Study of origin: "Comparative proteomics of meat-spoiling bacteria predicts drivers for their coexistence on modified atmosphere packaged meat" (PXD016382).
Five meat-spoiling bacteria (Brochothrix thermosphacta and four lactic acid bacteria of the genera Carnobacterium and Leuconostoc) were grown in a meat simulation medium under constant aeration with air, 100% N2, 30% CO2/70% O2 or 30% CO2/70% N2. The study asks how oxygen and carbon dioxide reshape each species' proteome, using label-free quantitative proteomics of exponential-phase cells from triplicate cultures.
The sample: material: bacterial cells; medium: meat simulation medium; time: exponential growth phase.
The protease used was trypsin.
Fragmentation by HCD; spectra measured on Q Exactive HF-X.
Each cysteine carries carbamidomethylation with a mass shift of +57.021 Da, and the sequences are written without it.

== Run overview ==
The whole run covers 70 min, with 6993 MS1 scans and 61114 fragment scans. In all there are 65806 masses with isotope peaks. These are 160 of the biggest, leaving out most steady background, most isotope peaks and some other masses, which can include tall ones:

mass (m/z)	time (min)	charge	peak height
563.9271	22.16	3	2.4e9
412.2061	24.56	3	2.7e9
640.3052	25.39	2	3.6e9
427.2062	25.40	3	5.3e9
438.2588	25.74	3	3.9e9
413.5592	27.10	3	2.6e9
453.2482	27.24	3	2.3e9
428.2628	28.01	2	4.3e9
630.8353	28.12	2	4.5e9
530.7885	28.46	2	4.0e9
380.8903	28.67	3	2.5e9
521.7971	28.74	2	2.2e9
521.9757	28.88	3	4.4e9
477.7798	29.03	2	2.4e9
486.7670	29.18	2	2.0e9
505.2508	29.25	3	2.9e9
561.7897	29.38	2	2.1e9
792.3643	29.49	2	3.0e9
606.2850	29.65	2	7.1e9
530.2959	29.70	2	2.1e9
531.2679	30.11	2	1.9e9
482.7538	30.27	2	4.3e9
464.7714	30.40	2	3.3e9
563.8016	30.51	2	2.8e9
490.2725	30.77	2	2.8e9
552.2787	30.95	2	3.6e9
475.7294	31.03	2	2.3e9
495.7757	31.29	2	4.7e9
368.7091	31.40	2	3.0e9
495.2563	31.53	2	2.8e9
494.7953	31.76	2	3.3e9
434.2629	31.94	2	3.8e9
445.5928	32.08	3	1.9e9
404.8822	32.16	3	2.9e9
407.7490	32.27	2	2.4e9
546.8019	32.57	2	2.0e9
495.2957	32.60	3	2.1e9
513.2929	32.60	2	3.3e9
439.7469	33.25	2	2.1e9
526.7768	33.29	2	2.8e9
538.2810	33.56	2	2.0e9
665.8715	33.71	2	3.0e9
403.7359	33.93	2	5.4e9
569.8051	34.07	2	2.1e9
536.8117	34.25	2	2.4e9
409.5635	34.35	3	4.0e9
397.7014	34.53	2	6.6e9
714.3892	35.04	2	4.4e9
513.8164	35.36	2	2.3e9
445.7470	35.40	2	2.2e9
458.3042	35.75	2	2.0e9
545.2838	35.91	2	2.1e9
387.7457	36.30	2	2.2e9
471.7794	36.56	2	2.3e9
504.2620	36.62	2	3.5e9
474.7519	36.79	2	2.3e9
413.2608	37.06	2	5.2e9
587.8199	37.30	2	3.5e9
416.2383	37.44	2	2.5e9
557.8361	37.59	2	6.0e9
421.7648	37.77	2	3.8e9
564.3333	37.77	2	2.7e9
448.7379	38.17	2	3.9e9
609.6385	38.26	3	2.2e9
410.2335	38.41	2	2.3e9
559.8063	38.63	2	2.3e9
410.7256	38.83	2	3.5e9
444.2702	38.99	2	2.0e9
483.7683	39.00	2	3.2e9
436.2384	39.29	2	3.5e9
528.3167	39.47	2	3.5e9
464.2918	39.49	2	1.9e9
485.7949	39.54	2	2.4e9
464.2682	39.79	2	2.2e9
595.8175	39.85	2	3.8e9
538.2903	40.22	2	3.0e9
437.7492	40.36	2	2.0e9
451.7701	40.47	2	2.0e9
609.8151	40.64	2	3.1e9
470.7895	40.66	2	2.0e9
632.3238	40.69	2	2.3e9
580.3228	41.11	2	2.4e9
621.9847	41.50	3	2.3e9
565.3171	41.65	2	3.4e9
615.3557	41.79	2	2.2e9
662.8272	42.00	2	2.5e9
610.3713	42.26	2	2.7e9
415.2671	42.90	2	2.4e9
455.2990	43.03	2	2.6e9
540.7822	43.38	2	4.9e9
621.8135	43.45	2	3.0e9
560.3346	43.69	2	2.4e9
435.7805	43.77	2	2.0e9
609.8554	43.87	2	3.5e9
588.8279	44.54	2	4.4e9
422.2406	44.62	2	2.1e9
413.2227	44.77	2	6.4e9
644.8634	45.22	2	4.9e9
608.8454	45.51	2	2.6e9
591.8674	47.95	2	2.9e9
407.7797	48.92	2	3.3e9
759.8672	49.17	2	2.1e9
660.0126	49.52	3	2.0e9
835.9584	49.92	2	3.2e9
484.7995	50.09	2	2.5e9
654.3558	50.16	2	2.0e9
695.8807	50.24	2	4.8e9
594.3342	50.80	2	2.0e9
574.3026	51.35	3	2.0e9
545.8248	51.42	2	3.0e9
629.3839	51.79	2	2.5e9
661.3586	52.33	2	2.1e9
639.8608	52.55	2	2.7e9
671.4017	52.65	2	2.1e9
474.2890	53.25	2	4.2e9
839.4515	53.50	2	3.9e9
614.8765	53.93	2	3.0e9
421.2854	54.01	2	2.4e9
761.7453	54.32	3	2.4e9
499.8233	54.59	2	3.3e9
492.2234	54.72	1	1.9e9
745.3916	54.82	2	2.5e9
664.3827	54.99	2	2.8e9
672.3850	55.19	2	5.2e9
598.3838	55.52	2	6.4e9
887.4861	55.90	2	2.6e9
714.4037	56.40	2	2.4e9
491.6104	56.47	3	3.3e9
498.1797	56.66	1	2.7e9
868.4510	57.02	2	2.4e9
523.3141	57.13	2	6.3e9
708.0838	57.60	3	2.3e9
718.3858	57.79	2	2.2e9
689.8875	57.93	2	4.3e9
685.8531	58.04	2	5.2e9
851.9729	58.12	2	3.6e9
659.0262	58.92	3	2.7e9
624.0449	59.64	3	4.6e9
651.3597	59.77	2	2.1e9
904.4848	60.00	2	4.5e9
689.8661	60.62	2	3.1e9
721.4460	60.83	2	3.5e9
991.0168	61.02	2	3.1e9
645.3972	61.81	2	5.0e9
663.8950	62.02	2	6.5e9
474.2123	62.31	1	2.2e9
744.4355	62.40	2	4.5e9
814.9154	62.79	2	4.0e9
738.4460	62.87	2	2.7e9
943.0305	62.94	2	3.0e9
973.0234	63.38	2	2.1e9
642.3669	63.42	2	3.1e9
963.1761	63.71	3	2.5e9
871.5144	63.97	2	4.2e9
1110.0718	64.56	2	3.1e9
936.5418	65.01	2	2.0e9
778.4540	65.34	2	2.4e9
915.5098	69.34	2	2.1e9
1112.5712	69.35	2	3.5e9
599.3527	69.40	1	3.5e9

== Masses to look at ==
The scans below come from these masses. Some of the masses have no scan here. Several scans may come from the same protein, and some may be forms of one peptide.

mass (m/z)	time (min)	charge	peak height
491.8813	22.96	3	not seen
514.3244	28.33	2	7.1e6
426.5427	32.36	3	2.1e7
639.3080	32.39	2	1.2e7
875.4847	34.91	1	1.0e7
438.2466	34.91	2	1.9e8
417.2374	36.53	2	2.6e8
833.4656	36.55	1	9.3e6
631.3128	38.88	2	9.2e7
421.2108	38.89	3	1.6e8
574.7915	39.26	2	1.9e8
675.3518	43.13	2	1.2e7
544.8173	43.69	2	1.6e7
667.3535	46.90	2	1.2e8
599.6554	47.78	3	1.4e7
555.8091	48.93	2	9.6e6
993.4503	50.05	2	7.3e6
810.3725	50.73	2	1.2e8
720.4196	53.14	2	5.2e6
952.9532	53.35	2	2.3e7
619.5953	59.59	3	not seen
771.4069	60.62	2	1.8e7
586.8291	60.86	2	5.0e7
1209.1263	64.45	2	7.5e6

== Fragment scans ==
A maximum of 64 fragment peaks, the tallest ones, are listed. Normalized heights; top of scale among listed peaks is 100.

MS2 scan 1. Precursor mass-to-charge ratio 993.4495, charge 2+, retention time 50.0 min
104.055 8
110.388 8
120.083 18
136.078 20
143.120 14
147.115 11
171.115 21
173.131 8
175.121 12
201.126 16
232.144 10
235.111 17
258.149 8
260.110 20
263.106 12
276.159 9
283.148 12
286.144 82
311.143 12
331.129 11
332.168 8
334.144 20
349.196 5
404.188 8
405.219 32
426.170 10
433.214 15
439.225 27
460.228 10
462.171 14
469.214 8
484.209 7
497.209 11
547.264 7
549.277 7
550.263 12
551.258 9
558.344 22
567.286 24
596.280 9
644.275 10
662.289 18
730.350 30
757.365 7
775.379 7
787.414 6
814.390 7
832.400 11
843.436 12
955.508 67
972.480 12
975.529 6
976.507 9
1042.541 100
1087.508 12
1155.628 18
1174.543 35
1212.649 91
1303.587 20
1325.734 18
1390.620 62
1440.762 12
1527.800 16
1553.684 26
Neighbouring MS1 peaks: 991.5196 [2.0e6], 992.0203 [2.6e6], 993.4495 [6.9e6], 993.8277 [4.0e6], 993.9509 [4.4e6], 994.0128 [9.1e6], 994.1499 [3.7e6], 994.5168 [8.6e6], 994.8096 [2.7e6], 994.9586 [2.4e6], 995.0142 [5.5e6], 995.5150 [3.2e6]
Annotation:
120.08  imm(F)
136.08  imm(Y)
143.12  a2
147.12  y1
171.12  b2
258.15  a3
276.16  y2
286.14  b3
334.14  internal ADF
405.22  a4
426.17  internal DFY
433.21  b4
439.23  y3
497.21  internal ADFY
549.28  y4-H2O
550.26  y4-NH3
567.29  y4
596.28  b5
730.35  y5
843.44  y6
972.48  y7
1087.51  y8
1174.54  y9
1303.59  y10
1390.62  y11
1553.68  y12
Suggested sequence: VADFYSESDELYQYEK (high, 99%)
Protein: 1,2-diacylglycerol 3-glucosyltransferase (CKN69_08015, A0A7Z8CY99)
Another precursor seems to contribute: SLMQSDIGISPANDGNVIR (2+), giving y1 175.12, b2 201.13, b3 332.17, b4 460.23, b5 547.26, y5 558.34, b6 662.29, b7 775.38, y7 787.41, b8 832.40, y9 955.51, y10 1042.54, y11 1155.63, y12 1212.65, y13 1325.73, y14 1440.76, y15 1527.80

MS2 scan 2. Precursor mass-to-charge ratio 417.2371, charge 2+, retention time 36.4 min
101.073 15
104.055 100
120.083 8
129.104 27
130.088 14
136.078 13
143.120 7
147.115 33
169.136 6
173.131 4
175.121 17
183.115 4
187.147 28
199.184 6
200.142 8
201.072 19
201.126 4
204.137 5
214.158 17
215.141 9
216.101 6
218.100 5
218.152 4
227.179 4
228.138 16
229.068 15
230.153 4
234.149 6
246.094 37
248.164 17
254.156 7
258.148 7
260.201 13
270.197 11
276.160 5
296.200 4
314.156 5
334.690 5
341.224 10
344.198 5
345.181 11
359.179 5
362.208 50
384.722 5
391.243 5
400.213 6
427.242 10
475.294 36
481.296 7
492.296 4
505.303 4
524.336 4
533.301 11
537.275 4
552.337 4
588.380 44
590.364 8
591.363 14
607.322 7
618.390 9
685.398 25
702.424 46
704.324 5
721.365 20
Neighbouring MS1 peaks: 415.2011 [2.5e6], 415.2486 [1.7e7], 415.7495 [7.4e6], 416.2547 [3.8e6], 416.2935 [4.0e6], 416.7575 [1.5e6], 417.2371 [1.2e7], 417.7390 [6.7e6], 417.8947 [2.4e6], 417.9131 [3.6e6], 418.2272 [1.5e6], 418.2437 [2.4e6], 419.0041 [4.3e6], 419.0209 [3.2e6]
Annotation:
104.06  imm(M)
129.10  y1-H2O
130.09  y1-NH3
147.12  y1
199.18  internal LI-CO
200.14  internal NL-CO
216.10  internal NT
218.10  a2
227.18  internal LI
228.14  internal NL
229.07  b2-NH3
230.15  y2-H2O
246.09  b2
248.16  y2
341.22  internal NLI
344.20  y3-H2O
345.18  y3-NH3
359.18  b3
362.21  y3
475.29  y4
588.38  y5
685.40  y6-NH3
702.42  y6
Suggested sequence: MNLINTK (high, 98%)
Protein: Alkyl hydroperoxide reductase C (ahpC, A0A2R8A3S0)

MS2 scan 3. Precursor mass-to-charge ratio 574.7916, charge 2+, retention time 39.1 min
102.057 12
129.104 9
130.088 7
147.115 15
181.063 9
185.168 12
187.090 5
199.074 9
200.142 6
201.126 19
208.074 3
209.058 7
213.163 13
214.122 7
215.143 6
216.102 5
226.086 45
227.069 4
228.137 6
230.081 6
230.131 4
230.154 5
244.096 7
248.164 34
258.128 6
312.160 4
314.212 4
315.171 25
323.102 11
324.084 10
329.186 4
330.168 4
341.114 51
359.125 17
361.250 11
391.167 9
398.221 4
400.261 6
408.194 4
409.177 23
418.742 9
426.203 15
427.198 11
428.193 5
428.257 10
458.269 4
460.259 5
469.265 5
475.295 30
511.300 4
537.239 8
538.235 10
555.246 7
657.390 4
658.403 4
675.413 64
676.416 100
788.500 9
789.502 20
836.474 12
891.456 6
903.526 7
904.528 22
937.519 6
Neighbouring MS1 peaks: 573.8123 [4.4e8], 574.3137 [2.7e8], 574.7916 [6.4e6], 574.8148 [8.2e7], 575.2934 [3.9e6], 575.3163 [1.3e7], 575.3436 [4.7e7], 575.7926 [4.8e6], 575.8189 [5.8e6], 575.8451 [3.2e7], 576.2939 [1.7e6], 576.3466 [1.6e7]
Annotation:
130.09  y1-NH3
147.12  y1
230.13  a2
258.13  b2
400.26  y4-H2O
891.46  y9
Suggested sequence: AWADATDTIGK (low, 60%)
Protein: Alkyl hydroperoxide reductase C (ahpC, A0A2R8A3S0), if the peptide is right

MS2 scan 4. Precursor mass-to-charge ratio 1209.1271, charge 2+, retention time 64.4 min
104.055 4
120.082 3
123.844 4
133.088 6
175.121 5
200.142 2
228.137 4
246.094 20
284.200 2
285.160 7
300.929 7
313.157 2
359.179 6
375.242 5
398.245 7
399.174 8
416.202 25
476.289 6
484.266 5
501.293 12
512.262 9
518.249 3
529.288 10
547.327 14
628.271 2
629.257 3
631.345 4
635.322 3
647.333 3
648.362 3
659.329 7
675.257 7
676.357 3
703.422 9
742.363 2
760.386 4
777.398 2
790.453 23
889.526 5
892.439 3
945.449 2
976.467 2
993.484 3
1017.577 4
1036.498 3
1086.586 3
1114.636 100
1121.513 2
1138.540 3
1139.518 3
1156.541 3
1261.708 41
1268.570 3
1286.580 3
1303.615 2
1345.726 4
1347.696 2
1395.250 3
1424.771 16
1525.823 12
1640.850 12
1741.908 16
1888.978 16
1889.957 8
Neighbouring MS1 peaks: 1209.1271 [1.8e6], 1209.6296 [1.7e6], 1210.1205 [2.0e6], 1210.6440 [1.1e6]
Annotation:
104.06  imm(M)
120.08  imm(F)
175.12  y1
200.14  internal NI-CO
228.14  internal NI
246.09  b2
284.20  internal IGI
285.16  internal NIG
359.18  b3
375.24  y3
398.25  internal NIGI
399.17  b4-NH3
416.20  b4
476.29  y4
501.29  a5
512.26  b5-NH3
529.29  b5
547.33  y5
648.36  a6
659.33  b6-NH3
676.36  b6
703.42  y7
760.39  b7-NH3
790.45  y8
889.53  y9
892.44  b8
976.47  b9-NH3
993.48  b9
1017.58  y10
1086.59  y20²⁺
1114.64  y11
1138.54  b10-H2O
1139.52  b10-NH3
1156.54  b10
1261.71  y12
1303.62  b11
1424.77  y13
1525.82  y14
1640.85  y15
1741.91  y16
1888.98  y17
Suggested sequence: MNIGIFTDTYFPQVSGVATSIR (fairly high, 95%)
Protein: 1,2-diacylglycerol 3-glucosyltransferase (CKN69_08015, A0A7Z8CY99)

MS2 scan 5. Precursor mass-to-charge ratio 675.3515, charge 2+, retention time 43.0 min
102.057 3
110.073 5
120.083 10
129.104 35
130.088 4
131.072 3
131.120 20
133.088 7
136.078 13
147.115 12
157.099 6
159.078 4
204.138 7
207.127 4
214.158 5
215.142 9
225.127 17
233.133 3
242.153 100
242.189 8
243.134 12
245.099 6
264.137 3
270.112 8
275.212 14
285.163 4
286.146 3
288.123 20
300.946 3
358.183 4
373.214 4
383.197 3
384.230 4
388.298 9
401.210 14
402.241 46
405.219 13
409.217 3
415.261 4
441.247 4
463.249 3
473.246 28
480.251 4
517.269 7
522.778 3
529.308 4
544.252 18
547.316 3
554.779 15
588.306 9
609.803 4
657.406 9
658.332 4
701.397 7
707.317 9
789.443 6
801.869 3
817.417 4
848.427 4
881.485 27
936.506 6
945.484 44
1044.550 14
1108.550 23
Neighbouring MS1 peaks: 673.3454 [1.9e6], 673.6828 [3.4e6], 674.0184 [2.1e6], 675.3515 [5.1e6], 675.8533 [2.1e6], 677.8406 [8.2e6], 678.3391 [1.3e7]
Annotation:
129.10  y1-H2O
130.09  y1-NH3
136.08  imm(Y)
147.12  y1
159.08  internal TG
204.14  y2
214.16  a2
225.13  b2-NH3
242.15  b2
245.10  internal PM[Oxidation]
286.15  y6-NH3²⁺
358.18  internal PM[Oxidation]I
384.23  y4-H2O
402.24  y4
405.22  b3
441.25  y9-CH4SO²⁺
473.25  y9²⁺
517.27  y5
522.78  y10-CH4SO²⁺
544.25  internal PM[Oxidation]IAD
554.78  y10²⁺
588.31  y6
609.80  y11-H2O²⁺
701.40  y7
848.43  y8
881.49  y9-CH4SO
945.48  y9
1044.55  y10-CH4SO
1108.55  y10
Suggested sequence: IQYPM[Oxidation]IADPTGK (high, 99%)
Protein: Alkyl hydroperoxide reductase C (ahpC, A0A2R8A3S0)

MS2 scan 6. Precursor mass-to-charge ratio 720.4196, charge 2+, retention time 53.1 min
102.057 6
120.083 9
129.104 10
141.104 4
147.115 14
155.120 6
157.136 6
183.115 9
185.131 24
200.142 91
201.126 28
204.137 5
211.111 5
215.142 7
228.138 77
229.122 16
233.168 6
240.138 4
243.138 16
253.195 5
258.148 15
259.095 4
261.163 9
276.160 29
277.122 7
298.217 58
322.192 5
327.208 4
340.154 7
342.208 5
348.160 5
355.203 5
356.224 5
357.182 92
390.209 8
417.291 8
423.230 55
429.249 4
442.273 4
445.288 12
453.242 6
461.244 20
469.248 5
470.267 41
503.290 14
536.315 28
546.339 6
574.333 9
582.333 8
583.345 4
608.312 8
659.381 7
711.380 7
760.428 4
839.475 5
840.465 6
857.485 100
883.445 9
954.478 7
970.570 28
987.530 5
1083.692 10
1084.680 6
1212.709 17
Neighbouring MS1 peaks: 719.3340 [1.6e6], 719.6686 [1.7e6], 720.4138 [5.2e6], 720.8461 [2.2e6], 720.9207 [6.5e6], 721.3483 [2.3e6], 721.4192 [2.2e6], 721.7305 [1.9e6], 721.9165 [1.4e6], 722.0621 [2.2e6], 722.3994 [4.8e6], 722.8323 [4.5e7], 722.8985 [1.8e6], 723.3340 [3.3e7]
Annotation:
102.06  imm(E)
129.10  y1-H2O
147.12  y1
200.14  a2
211.11  b2-NH3
215.14  internal IE-CO
228.14  b2
243.14  internal IE
258.15  y2-H2O
276.16  y2
327.21  internal VNL
340.15  b3-NH3
355.20  internal PTGV
356.22  internal IEI
357.18  b3
429.25  y8²⁺
442.27  a4
453.24  b4-NH3
469.25  internal PTGVN
470.27  b4
503.29  y4
582.33  internal PTGVNL
659.38  y6
760.43  y7
839.48  y8-H2O
840.47  y8-NH3
857.49  y8
970.57  y9
1212.71  y11
Suggested sequence: NIEIIPTGVNLEK (high, 99%)
Protein: 1,2-diacylglycerol 3-glucosyltransferase (CKN69_08015, A0A7Z8CY99)

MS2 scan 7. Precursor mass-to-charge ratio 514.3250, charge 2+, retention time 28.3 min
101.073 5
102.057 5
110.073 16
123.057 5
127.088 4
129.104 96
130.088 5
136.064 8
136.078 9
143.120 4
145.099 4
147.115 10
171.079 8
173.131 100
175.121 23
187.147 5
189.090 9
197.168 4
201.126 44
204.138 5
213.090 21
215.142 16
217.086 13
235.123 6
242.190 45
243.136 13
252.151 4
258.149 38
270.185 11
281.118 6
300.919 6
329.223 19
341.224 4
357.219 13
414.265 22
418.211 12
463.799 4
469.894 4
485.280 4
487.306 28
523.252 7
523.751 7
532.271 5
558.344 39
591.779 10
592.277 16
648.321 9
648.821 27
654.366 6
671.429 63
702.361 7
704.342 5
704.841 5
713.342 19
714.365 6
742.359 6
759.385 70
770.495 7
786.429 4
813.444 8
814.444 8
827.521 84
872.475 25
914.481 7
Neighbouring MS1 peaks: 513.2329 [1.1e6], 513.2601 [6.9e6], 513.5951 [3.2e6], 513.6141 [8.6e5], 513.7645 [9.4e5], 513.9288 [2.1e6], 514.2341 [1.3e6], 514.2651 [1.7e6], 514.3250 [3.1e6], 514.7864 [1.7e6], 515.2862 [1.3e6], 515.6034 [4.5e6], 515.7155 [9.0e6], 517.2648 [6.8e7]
Annotation:
173.13  a2
175.12  y1
201.13  b2
258.15  b3
270.19  internal GVI
329.22  a4
341.22  internal GVIA
357.22  b4
414.27  y8²⁺
463.80  y9²⁺
487.31  y4
558.34  y5
671.43  y6
770.50  y7
827.52  y8
Suggested sequence: TVGVIAPSKR (high, 99%)
Protein: 1,2-diacylglycerol 3-glucosyltransferase (CKN69_08015, A0A7Z8CY99)

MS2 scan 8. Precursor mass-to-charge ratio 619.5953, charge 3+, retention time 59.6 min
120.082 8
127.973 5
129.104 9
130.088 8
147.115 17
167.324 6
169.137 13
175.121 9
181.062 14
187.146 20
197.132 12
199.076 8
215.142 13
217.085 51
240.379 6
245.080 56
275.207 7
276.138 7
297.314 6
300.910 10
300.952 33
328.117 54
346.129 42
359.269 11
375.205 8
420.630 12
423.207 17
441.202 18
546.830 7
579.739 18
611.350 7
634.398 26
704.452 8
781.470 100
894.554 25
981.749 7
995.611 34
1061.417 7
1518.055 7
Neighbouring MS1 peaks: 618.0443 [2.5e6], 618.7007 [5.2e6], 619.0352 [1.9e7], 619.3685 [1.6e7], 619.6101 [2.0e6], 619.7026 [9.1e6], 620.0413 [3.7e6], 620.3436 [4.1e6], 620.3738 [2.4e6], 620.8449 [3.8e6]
Annotation: nothing assigned
Suggested sequence: none found

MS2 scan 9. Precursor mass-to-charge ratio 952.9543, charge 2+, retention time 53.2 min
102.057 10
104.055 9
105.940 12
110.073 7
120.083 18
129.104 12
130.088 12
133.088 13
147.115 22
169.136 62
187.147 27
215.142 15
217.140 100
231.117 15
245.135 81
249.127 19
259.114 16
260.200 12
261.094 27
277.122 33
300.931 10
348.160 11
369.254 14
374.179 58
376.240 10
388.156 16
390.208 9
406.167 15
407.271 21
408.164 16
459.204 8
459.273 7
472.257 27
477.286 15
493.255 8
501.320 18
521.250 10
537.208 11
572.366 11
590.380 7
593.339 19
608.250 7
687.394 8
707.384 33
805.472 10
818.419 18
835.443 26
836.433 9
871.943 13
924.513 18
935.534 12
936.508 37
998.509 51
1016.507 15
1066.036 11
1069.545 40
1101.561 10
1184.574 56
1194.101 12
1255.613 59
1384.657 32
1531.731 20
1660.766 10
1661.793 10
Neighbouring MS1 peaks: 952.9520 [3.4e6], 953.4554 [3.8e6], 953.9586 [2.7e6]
Annotation:
102.06  imm(E)
104.06  imm(M)
120.08  imm(F)
129.10  y1-H2O
130.09  y1-NH3
147.12  y1
217.14  a2
245.14  b2
249.13  internal EF-CO
259.11  internal EF-H2O
260.20  y2
261.09  internal ME
277.12  internal EF
348.16  internal FEA
374.18  b3
388.16  internal EFE-H2O
390.21  internal EFI
406.17  internal EFE
407.27  y3
408.16  internal MEF
493.26  a4
521.25  b4
537.21  internal MEFE
593.34  y5
707.38  y6
818.42  y7-NH3
835.44  y7
998.51  y8
1069.55  y9
1184.57  y10
1255.61  y11
1384.66  y12
1531.73  y13
1660.77  y14
Suggested sequence: LMEFEADAYQNGEFIK (high, 99%)
Protein: Alkyl hydroperoxide reductase C (ahpC, A0A2R8A3S0)

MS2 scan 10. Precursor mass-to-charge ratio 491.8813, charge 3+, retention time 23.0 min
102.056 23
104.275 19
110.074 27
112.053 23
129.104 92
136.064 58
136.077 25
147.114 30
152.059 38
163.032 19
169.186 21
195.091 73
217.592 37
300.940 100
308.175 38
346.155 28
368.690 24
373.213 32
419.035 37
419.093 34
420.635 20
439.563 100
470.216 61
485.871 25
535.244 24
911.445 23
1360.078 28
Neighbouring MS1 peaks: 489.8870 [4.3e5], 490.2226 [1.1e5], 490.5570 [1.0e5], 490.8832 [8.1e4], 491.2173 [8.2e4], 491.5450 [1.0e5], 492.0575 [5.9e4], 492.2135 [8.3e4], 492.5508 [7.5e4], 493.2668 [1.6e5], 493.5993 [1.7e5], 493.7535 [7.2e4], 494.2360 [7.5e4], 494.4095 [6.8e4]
Annotation: nothing assigned
Suggested sequence: not identified

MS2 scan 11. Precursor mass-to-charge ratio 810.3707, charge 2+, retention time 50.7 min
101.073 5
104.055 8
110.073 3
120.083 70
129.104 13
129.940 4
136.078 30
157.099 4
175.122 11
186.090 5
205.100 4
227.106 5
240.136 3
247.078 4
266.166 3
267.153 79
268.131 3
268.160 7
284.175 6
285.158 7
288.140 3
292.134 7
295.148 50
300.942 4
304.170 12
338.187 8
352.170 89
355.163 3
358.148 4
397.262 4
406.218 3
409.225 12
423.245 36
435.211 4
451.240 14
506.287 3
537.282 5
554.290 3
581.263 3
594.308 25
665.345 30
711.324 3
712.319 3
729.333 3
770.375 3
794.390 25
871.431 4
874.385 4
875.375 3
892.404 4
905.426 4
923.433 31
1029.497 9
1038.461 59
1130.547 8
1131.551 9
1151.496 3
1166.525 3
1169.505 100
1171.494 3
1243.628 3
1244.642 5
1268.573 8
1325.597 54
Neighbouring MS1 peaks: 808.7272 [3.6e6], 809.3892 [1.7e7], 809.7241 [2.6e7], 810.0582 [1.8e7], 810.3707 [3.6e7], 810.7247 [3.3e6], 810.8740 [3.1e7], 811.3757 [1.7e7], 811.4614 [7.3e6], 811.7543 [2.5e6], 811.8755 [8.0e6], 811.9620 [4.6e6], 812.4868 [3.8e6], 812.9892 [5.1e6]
Annotation:
101.07  imm(Q)
104.06  imm(M)
120.08  imm(F)
129.10  internal GV-CO
136.08  imm(Y)
157.10  internal GV
175.12  y1
186.09  internal GQ
205.10  internal FG
247.08  internal MD
267.15  a2
288.14  internal GVM
295.15  b2
304.17  internal FGV
338.19  y2
352.17  b3
409.23  y3
423.25  a4
435.21  internal FGVM
451.24  b4
537.28  y4
594.31  y5
665.35  y6
794.39  y7
905.43  y8-H2O
923.43  y8
1038.46  y9
1151.50  y10-H2O
1169.51  y10
1268.57  y11
1325.60  y12
Suggested sequence: FFGVMDEEAGQAYR (high, 99%)
Protein: Alkyl hydroperoxide reductase C (ahpC, A0A2R8A3S0)

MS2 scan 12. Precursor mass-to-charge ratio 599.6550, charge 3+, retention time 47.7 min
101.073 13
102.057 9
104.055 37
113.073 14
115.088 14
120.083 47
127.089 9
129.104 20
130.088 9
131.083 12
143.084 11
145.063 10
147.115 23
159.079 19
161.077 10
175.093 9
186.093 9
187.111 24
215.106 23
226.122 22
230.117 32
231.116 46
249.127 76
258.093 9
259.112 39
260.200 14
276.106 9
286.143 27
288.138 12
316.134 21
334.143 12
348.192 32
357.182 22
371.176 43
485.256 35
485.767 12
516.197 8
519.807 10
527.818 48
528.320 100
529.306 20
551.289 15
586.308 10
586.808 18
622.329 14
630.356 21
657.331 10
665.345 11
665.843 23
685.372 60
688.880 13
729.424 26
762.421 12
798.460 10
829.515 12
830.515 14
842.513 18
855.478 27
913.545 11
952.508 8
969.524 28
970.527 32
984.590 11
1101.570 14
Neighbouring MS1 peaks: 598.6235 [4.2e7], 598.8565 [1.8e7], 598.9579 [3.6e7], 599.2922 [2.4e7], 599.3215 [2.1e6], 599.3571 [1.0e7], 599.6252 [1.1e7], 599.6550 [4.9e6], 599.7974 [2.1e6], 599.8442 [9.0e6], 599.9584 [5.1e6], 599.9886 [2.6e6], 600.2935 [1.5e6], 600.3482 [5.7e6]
Annotation:
120.08  imm(F)
130.09  y1-NH3
145.06  b2
147.12  y1
688.88  y12²⁺
762.42  y13²⁺
Suggested sequence: SGQFGLVFQKDEELAK isolated at M+1 (low, 40%)
Protein: 1,2-diacylglycerol 3-glucosyltransferase (CKN69_08015, A0A7Z8CY99), if the peptide is right

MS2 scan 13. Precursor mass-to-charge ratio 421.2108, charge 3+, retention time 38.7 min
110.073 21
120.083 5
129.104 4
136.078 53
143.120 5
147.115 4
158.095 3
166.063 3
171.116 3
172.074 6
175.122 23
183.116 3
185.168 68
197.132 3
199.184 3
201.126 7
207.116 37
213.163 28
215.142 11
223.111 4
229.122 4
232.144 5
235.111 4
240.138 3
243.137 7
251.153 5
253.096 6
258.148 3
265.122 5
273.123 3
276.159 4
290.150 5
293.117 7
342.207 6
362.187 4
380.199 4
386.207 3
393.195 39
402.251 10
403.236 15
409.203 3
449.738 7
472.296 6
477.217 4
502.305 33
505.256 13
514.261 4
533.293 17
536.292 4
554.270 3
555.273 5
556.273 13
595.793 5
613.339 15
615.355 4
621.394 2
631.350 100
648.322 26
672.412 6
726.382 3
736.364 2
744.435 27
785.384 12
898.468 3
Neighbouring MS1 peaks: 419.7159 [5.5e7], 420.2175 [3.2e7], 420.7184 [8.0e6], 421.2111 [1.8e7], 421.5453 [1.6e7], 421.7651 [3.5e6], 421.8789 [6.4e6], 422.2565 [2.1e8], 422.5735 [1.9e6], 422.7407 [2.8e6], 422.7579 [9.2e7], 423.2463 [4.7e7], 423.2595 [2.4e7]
Annotation:
110.07  imm(H)
136.08  imm(Y)
158.10  y1-NH3
175.12  y1
207.12  a2
232.14  y2
235.11  b2
362.19  internal EIH-H2O
380.20  internal EIH
393.20  y7²⁺
402.25  y4
449.74  y8²⁺
505.26  y9-H2O²⁺
514.26  y9²⁺
533.29  y5
595.79  y10²⁺
648.32  y6
785.38  y7
898.47  y8
Suggested sequence: AYEIHDMGIGR (high, 99%)
Protein: Alkyl hydroperoxide reductase C (ahpC, A0A2R8A3S0)

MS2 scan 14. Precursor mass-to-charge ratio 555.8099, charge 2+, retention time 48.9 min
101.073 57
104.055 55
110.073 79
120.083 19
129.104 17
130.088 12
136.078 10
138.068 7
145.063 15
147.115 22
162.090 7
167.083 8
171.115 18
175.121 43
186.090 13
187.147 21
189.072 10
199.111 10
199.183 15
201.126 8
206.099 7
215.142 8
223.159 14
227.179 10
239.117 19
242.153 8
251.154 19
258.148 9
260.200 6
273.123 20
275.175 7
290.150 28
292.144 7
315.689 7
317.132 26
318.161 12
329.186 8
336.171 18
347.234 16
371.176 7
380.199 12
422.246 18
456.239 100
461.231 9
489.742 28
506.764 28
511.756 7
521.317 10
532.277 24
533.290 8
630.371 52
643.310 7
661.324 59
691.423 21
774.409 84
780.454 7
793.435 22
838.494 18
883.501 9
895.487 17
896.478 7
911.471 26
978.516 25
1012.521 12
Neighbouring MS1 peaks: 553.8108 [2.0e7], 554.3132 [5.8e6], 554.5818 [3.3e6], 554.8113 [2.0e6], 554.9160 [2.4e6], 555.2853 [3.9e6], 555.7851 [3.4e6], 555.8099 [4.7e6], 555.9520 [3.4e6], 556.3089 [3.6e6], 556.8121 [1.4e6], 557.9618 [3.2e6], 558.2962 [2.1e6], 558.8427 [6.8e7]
Annotation:
101.07  imm(Q)
120.08  imm(F)
129.10  y1-H2O
130.09  y1-NH3
145.06  b2
147.12  y1
258.15  y2-NH3
273.12  b3
275.18  y2
422.25  y3
521.32  y4
691.42  y6
838.49  y7
Suggested sequence: SGQFGLVFQK (fairly high, 90%)
Protein: 1,2-diacylglycerol 3-glucosyltransferase (CKN69_08015, A0A7Z8CY99)
Another precursor seems to contribute: MGQYPWSLK (2+), giving b2 189.07, y2 260.20, b3 317.13, y3 347.23, y5 630.37, y6 793.44, y8 978.52

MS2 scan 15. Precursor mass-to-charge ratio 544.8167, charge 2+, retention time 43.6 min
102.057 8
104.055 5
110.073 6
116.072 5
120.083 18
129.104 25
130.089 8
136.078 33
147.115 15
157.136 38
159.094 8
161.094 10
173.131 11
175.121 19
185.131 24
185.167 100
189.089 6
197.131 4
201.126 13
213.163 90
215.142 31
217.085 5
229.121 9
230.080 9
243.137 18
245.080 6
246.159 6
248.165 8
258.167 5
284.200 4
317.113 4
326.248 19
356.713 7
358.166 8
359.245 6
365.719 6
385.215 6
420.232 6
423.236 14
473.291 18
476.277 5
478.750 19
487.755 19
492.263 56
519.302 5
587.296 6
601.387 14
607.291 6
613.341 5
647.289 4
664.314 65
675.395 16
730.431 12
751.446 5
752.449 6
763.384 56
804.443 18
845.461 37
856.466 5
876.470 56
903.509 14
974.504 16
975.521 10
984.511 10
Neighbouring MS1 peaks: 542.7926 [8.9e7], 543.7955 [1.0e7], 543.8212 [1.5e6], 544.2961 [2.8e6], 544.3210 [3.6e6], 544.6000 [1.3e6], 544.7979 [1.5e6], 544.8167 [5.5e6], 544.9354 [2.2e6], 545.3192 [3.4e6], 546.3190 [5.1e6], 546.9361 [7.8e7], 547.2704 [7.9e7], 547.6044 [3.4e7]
Annotation:
136.08  imm(Y)
175.12  y1
185.17  a2
213.16  b2
230.08  internal GDG
326.25  b3
385.22  internal IVGD
492.26  y4
607.29  y5
647.29  y6-NH3
664.31  y6
751.45  b8
763.38  y7
876.47  y8
Suggested sequence: LVIVGDGPYR (high, 99%)
Protein: 1,2-diacylglycerol 3-glucosyltransferase (CKN69_08015, A0A7Z8CY99)

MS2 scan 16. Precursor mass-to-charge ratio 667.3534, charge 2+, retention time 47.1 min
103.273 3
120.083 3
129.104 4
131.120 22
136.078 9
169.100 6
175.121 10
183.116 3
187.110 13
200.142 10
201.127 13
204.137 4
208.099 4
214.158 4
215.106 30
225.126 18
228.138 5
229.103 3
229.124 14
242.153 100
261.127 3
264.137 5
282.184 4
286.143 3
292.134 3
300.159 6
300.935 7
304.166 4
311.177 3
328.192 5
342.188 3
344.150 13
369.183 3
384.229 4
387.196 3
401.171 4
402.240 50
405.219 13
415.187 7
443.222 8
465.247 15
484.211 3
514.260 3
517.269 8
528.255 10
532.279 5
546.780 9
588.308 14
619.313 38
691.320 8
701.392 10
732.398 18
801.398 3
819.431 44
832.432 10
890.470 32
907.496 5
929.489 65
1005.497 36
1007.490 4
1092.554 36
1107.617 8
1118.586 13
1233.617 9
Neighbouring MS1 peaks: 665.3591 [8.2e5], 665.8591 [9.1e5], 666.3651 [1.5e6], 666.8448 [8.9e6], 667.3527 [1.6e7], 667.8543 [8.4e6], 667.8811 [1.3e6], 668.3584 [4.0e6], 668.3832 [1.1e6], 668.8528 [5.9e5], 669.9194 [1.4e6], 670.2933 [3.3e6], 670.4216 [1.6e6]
Relative to scan 5, the neutral mass is about 16.00 Da lighter. Recurring here: scan 5's b2, b3, y2, y4, y5, y6 and y7. Shifted by that mass, divided by the ion's charge: scan 5's y8 to 832.43, y9 to 929.49, y9²⁺ to 465.25, y10 to 1092.55, y10²⁺ to 546.78.
Annotation:
129.10  y1-H2O
136.08  imm(Y)
187.11  y2-NH3
204.14  y2
214.16  a2
225.13  b2-NH3
229.10  internal PM
242.15  b2
261.13  internal YP
264.14  internal QY-CO
286.14  y6-NH3²⁺
292.13  internal QY
300.16  internal IAD
342.19  internal PMI
384.23  y4-H2O
402.24  y4
405.22  b3
465.25  y9²⁺
517.27  y5
528.26  internal PMIAD
546.78  y10²⁺
588.31  y6
701.39  y7
832.43  y8
929.49  y9
1092.55  y10
Suggested sequence: IQYPMIADPTGK (high, 99%)
Protein: Alkyl hydroperoxide reductase C (ahpC, A0A2R8A3S0)

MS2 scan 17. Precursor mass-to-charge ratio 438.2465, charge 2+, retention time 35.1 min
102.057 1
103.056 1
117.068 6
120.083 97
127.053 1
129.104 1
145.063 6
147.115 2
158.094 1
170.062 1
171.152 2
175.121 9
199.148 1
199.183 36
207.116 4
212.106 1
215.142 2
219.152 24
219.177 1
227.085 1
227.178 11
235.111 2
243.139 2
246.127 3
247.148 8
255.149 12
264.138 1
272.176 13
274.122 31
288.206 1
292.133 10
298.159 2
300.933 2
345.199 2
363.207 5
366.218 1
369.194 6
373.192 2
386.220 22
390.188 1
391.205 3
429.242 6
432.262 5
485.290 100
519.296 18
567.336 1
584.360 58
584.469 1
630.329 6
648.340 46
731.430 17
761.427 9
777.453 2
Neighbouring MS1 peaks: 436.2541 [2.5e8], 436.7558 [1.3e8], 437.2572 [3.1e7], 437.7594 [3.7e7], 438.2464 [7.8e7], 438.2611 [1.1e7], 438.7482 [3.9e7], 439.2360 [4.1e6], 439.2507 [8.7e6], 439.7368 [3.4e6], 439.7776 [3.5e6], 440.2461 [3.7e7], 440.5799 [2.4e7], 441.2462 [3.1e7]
Annotation:
117.07  a2
120.08  imm(F)
127.05  b2-H2O
145.06  b2
158.09  y1-NH3
171.15  internal VV-CO
175.12  y1
199.15  internal VV
207.12  internal SF-CO
212.11  internal NP
219.15  internal FV-CO
235.11  internal SF
247.15  internal FV
255.15  y2-NH3
264.14  a3
272.18  y2
274.12  b3-H2O
292.13  b3
363.21  a4
366.22  y6²⁺
369.19  y3-NH3
373.19  b4-H2O
386.22  y3
391.21  b4
429.24  parent-H2O²⁺
485.29  y4
567.34  y5-NH3
584.36  y5
731.43  y6
Suggested sequence: GSFVVNPR (high, 99%)
Protein: Alkyl hydroperoxide reductase C (ahpC, A0A2R8A3S0)

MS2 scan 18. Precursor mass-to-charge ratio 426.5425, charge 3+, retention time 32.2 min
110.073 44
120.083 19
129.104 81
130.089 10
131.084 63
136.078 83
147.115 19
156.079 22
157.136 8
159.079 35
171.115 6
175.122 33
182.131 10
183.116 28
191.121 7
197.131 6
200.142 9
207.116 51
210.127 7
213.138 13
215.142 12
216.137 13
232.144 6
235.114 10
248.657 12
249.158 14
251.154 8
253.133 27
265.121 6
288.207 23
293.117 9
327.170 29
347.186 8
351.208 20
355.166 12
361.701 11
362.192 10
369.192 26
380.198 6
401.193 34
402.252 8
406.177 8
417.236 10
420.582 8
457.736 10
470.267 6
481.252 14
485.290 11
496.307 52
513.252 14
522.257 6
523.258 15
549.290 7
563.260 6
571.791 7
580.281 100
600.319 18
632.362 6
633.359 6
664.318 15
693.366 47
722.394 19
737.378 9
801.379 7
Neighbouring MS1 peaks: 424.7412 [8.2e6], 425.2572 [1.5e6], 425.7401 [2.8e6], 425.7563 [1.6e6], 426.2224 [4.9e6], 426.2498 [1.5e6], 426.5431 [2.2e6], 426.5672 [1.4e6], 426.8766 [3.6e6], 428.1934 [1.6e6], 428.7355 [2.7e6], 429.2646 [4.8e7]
Compared with scan 13, the neutral mass is about 16.00 Da heavier. Shared peaks include scan 13's b2, y1, y2 and y4. Moved by the same mass, divided by the ion's charge: scan 13's y5 to 549.29, y6 to 664.32, y7 to 801.38, y7²⁺ to 401.19, y8²⁺ to 457.74.
Annotation:
110.07  imm(H)
136.08  imm(Y)
175.12  y1
207.12  a2
232.14  y2
235.11  b2
369.19  y7-CH4SO²⁺
380.20  internal EIH
401.19  y7²⁺
402.25  y4
457.74  y8²⁺
485.29  y5-CH4SO
513.25  y9-H2O²⁺
522.26  y9²⁺
549.29  y5
600.32  y6-CH4SO
664.32  y6
737.38  y7-CH4SO
801.38  y7
Suggested sequence: AYEIHDM[Oxidation]GIGR (high, 99%)
Protein: Alkyl hydroperoxide reductase C (ahpC, A0A2R8A3S0)

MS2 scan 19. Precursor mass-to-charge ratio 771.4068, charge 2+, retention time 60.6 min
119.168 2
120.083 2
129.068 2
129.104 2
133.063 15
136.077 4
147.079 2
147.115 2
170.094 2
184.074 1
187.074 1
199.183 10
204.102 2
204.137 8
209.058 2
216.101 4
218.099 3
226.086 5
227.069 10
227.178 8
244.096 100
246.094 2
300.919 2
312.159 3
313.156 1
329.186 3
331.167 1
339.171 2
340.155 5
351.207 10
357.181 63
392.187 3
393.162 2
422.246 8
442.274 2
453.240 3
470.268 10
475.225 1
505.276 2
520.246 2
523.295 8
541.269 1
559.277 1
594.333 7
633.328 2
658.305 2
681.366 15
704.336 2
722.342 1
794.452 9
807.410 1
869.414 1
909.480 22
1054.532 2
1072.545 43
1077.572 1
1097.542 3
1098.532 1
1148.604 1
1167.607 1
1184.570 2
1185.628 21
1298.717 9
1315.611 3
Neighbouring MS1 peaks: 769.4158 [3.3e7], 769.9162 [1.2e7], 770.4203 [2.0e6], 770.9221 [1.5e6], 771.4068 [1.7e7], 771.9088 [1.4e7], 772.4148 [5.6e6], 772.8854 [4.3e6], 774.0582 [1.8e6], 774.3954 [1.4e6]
Annotation:
120.08  imm(F)
129.10  y1-H2O
136.08  imm(Y)
147.12  y1
199.18  internal LL-CO
204.14  y2
216.10  a2
226.09  b2-H2O
227.07  b2-NH3
227.18  internal LL
244.10  b2
329.19  a3
331.17  internal SATA
339.17  b3-H2O
340.16  b3-NH3
351.21  y3
357.18  b3
392.19  internal LYD
422.25  y4
442.27  a4
453.24  b4-NH3
470.27  b4
505.28  internal LLYD
523.30  y5
594.33  y6
633.33  b5
681.37  y7
794.45  y8
909.48  y9
1054.53  y10-H2O
1072.55  y10
1185.63  y11
1298.72  y12
Suggested sequence: DQLLYDISATAFGK (high, 99%)
Protein: 1,2-diacylglycerol 3-glucosyltransferase (CKN69_08015, A0A7Z8CY99)

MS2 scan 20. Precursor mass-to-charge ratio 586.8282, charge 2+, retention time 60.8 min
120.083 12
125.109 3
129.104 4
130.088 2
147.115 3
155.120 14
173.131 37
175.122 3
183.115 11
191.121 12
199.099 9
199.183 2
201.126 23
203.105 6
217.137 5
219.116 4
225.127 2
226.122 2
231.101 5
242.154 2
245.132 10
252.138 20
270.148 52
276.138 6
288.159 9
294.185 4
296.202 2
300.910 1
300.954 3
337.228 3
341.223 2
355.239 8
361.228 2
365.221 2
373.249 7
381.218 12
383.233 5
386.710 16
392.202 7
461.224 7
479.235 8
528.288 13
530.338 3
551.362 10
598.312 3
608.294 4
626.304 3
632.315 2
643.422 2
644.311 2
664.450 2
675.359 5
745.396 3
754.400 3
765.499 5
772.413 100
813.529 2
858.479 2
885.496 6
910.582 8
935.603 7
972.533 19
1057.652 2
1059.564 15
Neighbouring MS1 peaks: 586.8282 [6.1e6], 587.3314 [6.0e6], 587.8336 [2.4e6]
Annotation:
120.08  imm(F)
129.10  y1-H2O
130.09  y1-NH3
147.12  y1
173.13  a2
183.12  b2-H2O
201.13  b2
217.14  internal PF-CO
245.13  internal PF
270.15  b3-H2O
288.16  b3
294.19  y2
381.22  y3
383.23  b4-H2O
386.71  y6²⁺
392.20  internal PFF
479.24  internal PFFS
528.29  y4
626.30  internal PFFSF
675.36  y5
754.40  y6-H2O
772.41  y6
885.50  y7
972.53  y8
1059.56  y9
Suggested sequence: LSSIPFFSFK (high, 99%)
Protein: a variant or close relative of 1,2-diacylglycerol 3-glucosyltransferase (CKN69_08015, A0A7Z8CY99)

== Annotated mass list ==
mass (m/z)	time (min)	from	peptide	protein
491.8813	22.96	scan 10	unknown	-
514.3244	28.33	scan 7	TVGVIAPSKR	1,2-diacylglycerol 3-glucosyltransferase (A0A7Z8CY99)
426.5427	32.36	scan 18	AYEIHDM[Oxidation]GIGR	ahpC
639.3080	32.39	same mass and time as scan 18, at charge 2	AYEIHDM[Oxidation]GIGR	ahpC
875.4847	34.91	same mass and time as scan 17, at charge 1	GSFVVNPR	ahpC
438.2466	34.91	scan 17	GSFVVNPR	ahpC
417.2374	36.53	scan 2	MNLINTK	ahpC
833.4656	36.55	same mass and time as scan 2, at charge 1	MNLINTK	ahpC
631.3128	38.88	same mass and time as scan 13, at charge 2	AYEIHDMGIGR	ahpC
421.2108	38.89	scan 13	AYEIHDMGIGR	ahpC
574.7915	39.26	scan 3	AWADATDTIGK (uncertain)	ahpC, if the peptide is right
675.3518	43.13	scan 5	IQYPM[Oxidation]IADPTGK	ahpC
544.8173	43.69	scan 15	LVIVGDGPYR	1,2-diacylglycerol 3-glucosyltransferase (A0A7Z8CY99)
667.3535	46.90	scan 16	IQYPMIADPTGK	ahpC
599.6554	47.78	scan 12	SGQFGLVFQKDEELAK isolated at M+1 (only a guess)	1,2-diacylglycerol 3-glucosyltransferase (A0A7Z8CY99), if the peptide is right
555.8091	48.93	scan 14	SGQFGLVFQK	1,2-diacylglycerol 3-glucosyltransferase (A0A7Z8CY99)
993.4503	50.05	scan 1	VADFYSESDELYQYEK	1,2-diacylglycerol 3-glucosyltransferase (A0A7Z8CY99)
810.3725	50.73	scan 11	FFGVMDEEAGQAYR	ahpC
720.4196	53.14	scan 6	NIEIIPTGVNLEK	1,2-diacylglycerol 3-glucosyltransferase (A0A7Z8CY99)
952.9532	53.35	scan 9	LMEFEADAYQNGEFIK	ahpC
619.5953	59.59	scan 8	unknown	-
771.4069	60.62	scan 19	DQLLYDISATAFGK	1,2-diacylglycerol 3-glucosyltransferase (A0A7Z8CY99)
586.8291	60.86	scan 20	LSSIPFFSFK	a variant or close relative of 1,2-diacylglycerol 3-glucosyltransferase (A0A7Z8CY99)
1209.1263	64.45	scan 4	MNIGIFTDTYFPQVSGVATSIR	1,2-diacylglycerol 3-glucosyltransferase (A0A7Z8CY99)

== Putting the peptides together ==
- Scans 1, 4, 6, 7, 14, 15, 19 and 20: 8 peptides of 1,2-diacylglycerol 3-glucosyltransferase (CKN69_08015, A0A7Z8CY99) or of its close relatives. Scan 12 may belong here too.
- Scans 2, 5, 9, 11, 13, 16, 17 and 18: 6 peptides of Alkyl hydroperoxide reductase C (ahpC, A0A2R8A3S0). These scans cover residues 1-23, 92-103, 107-128 and 133-143 of its 187 residues. Scan 3 may belong here too.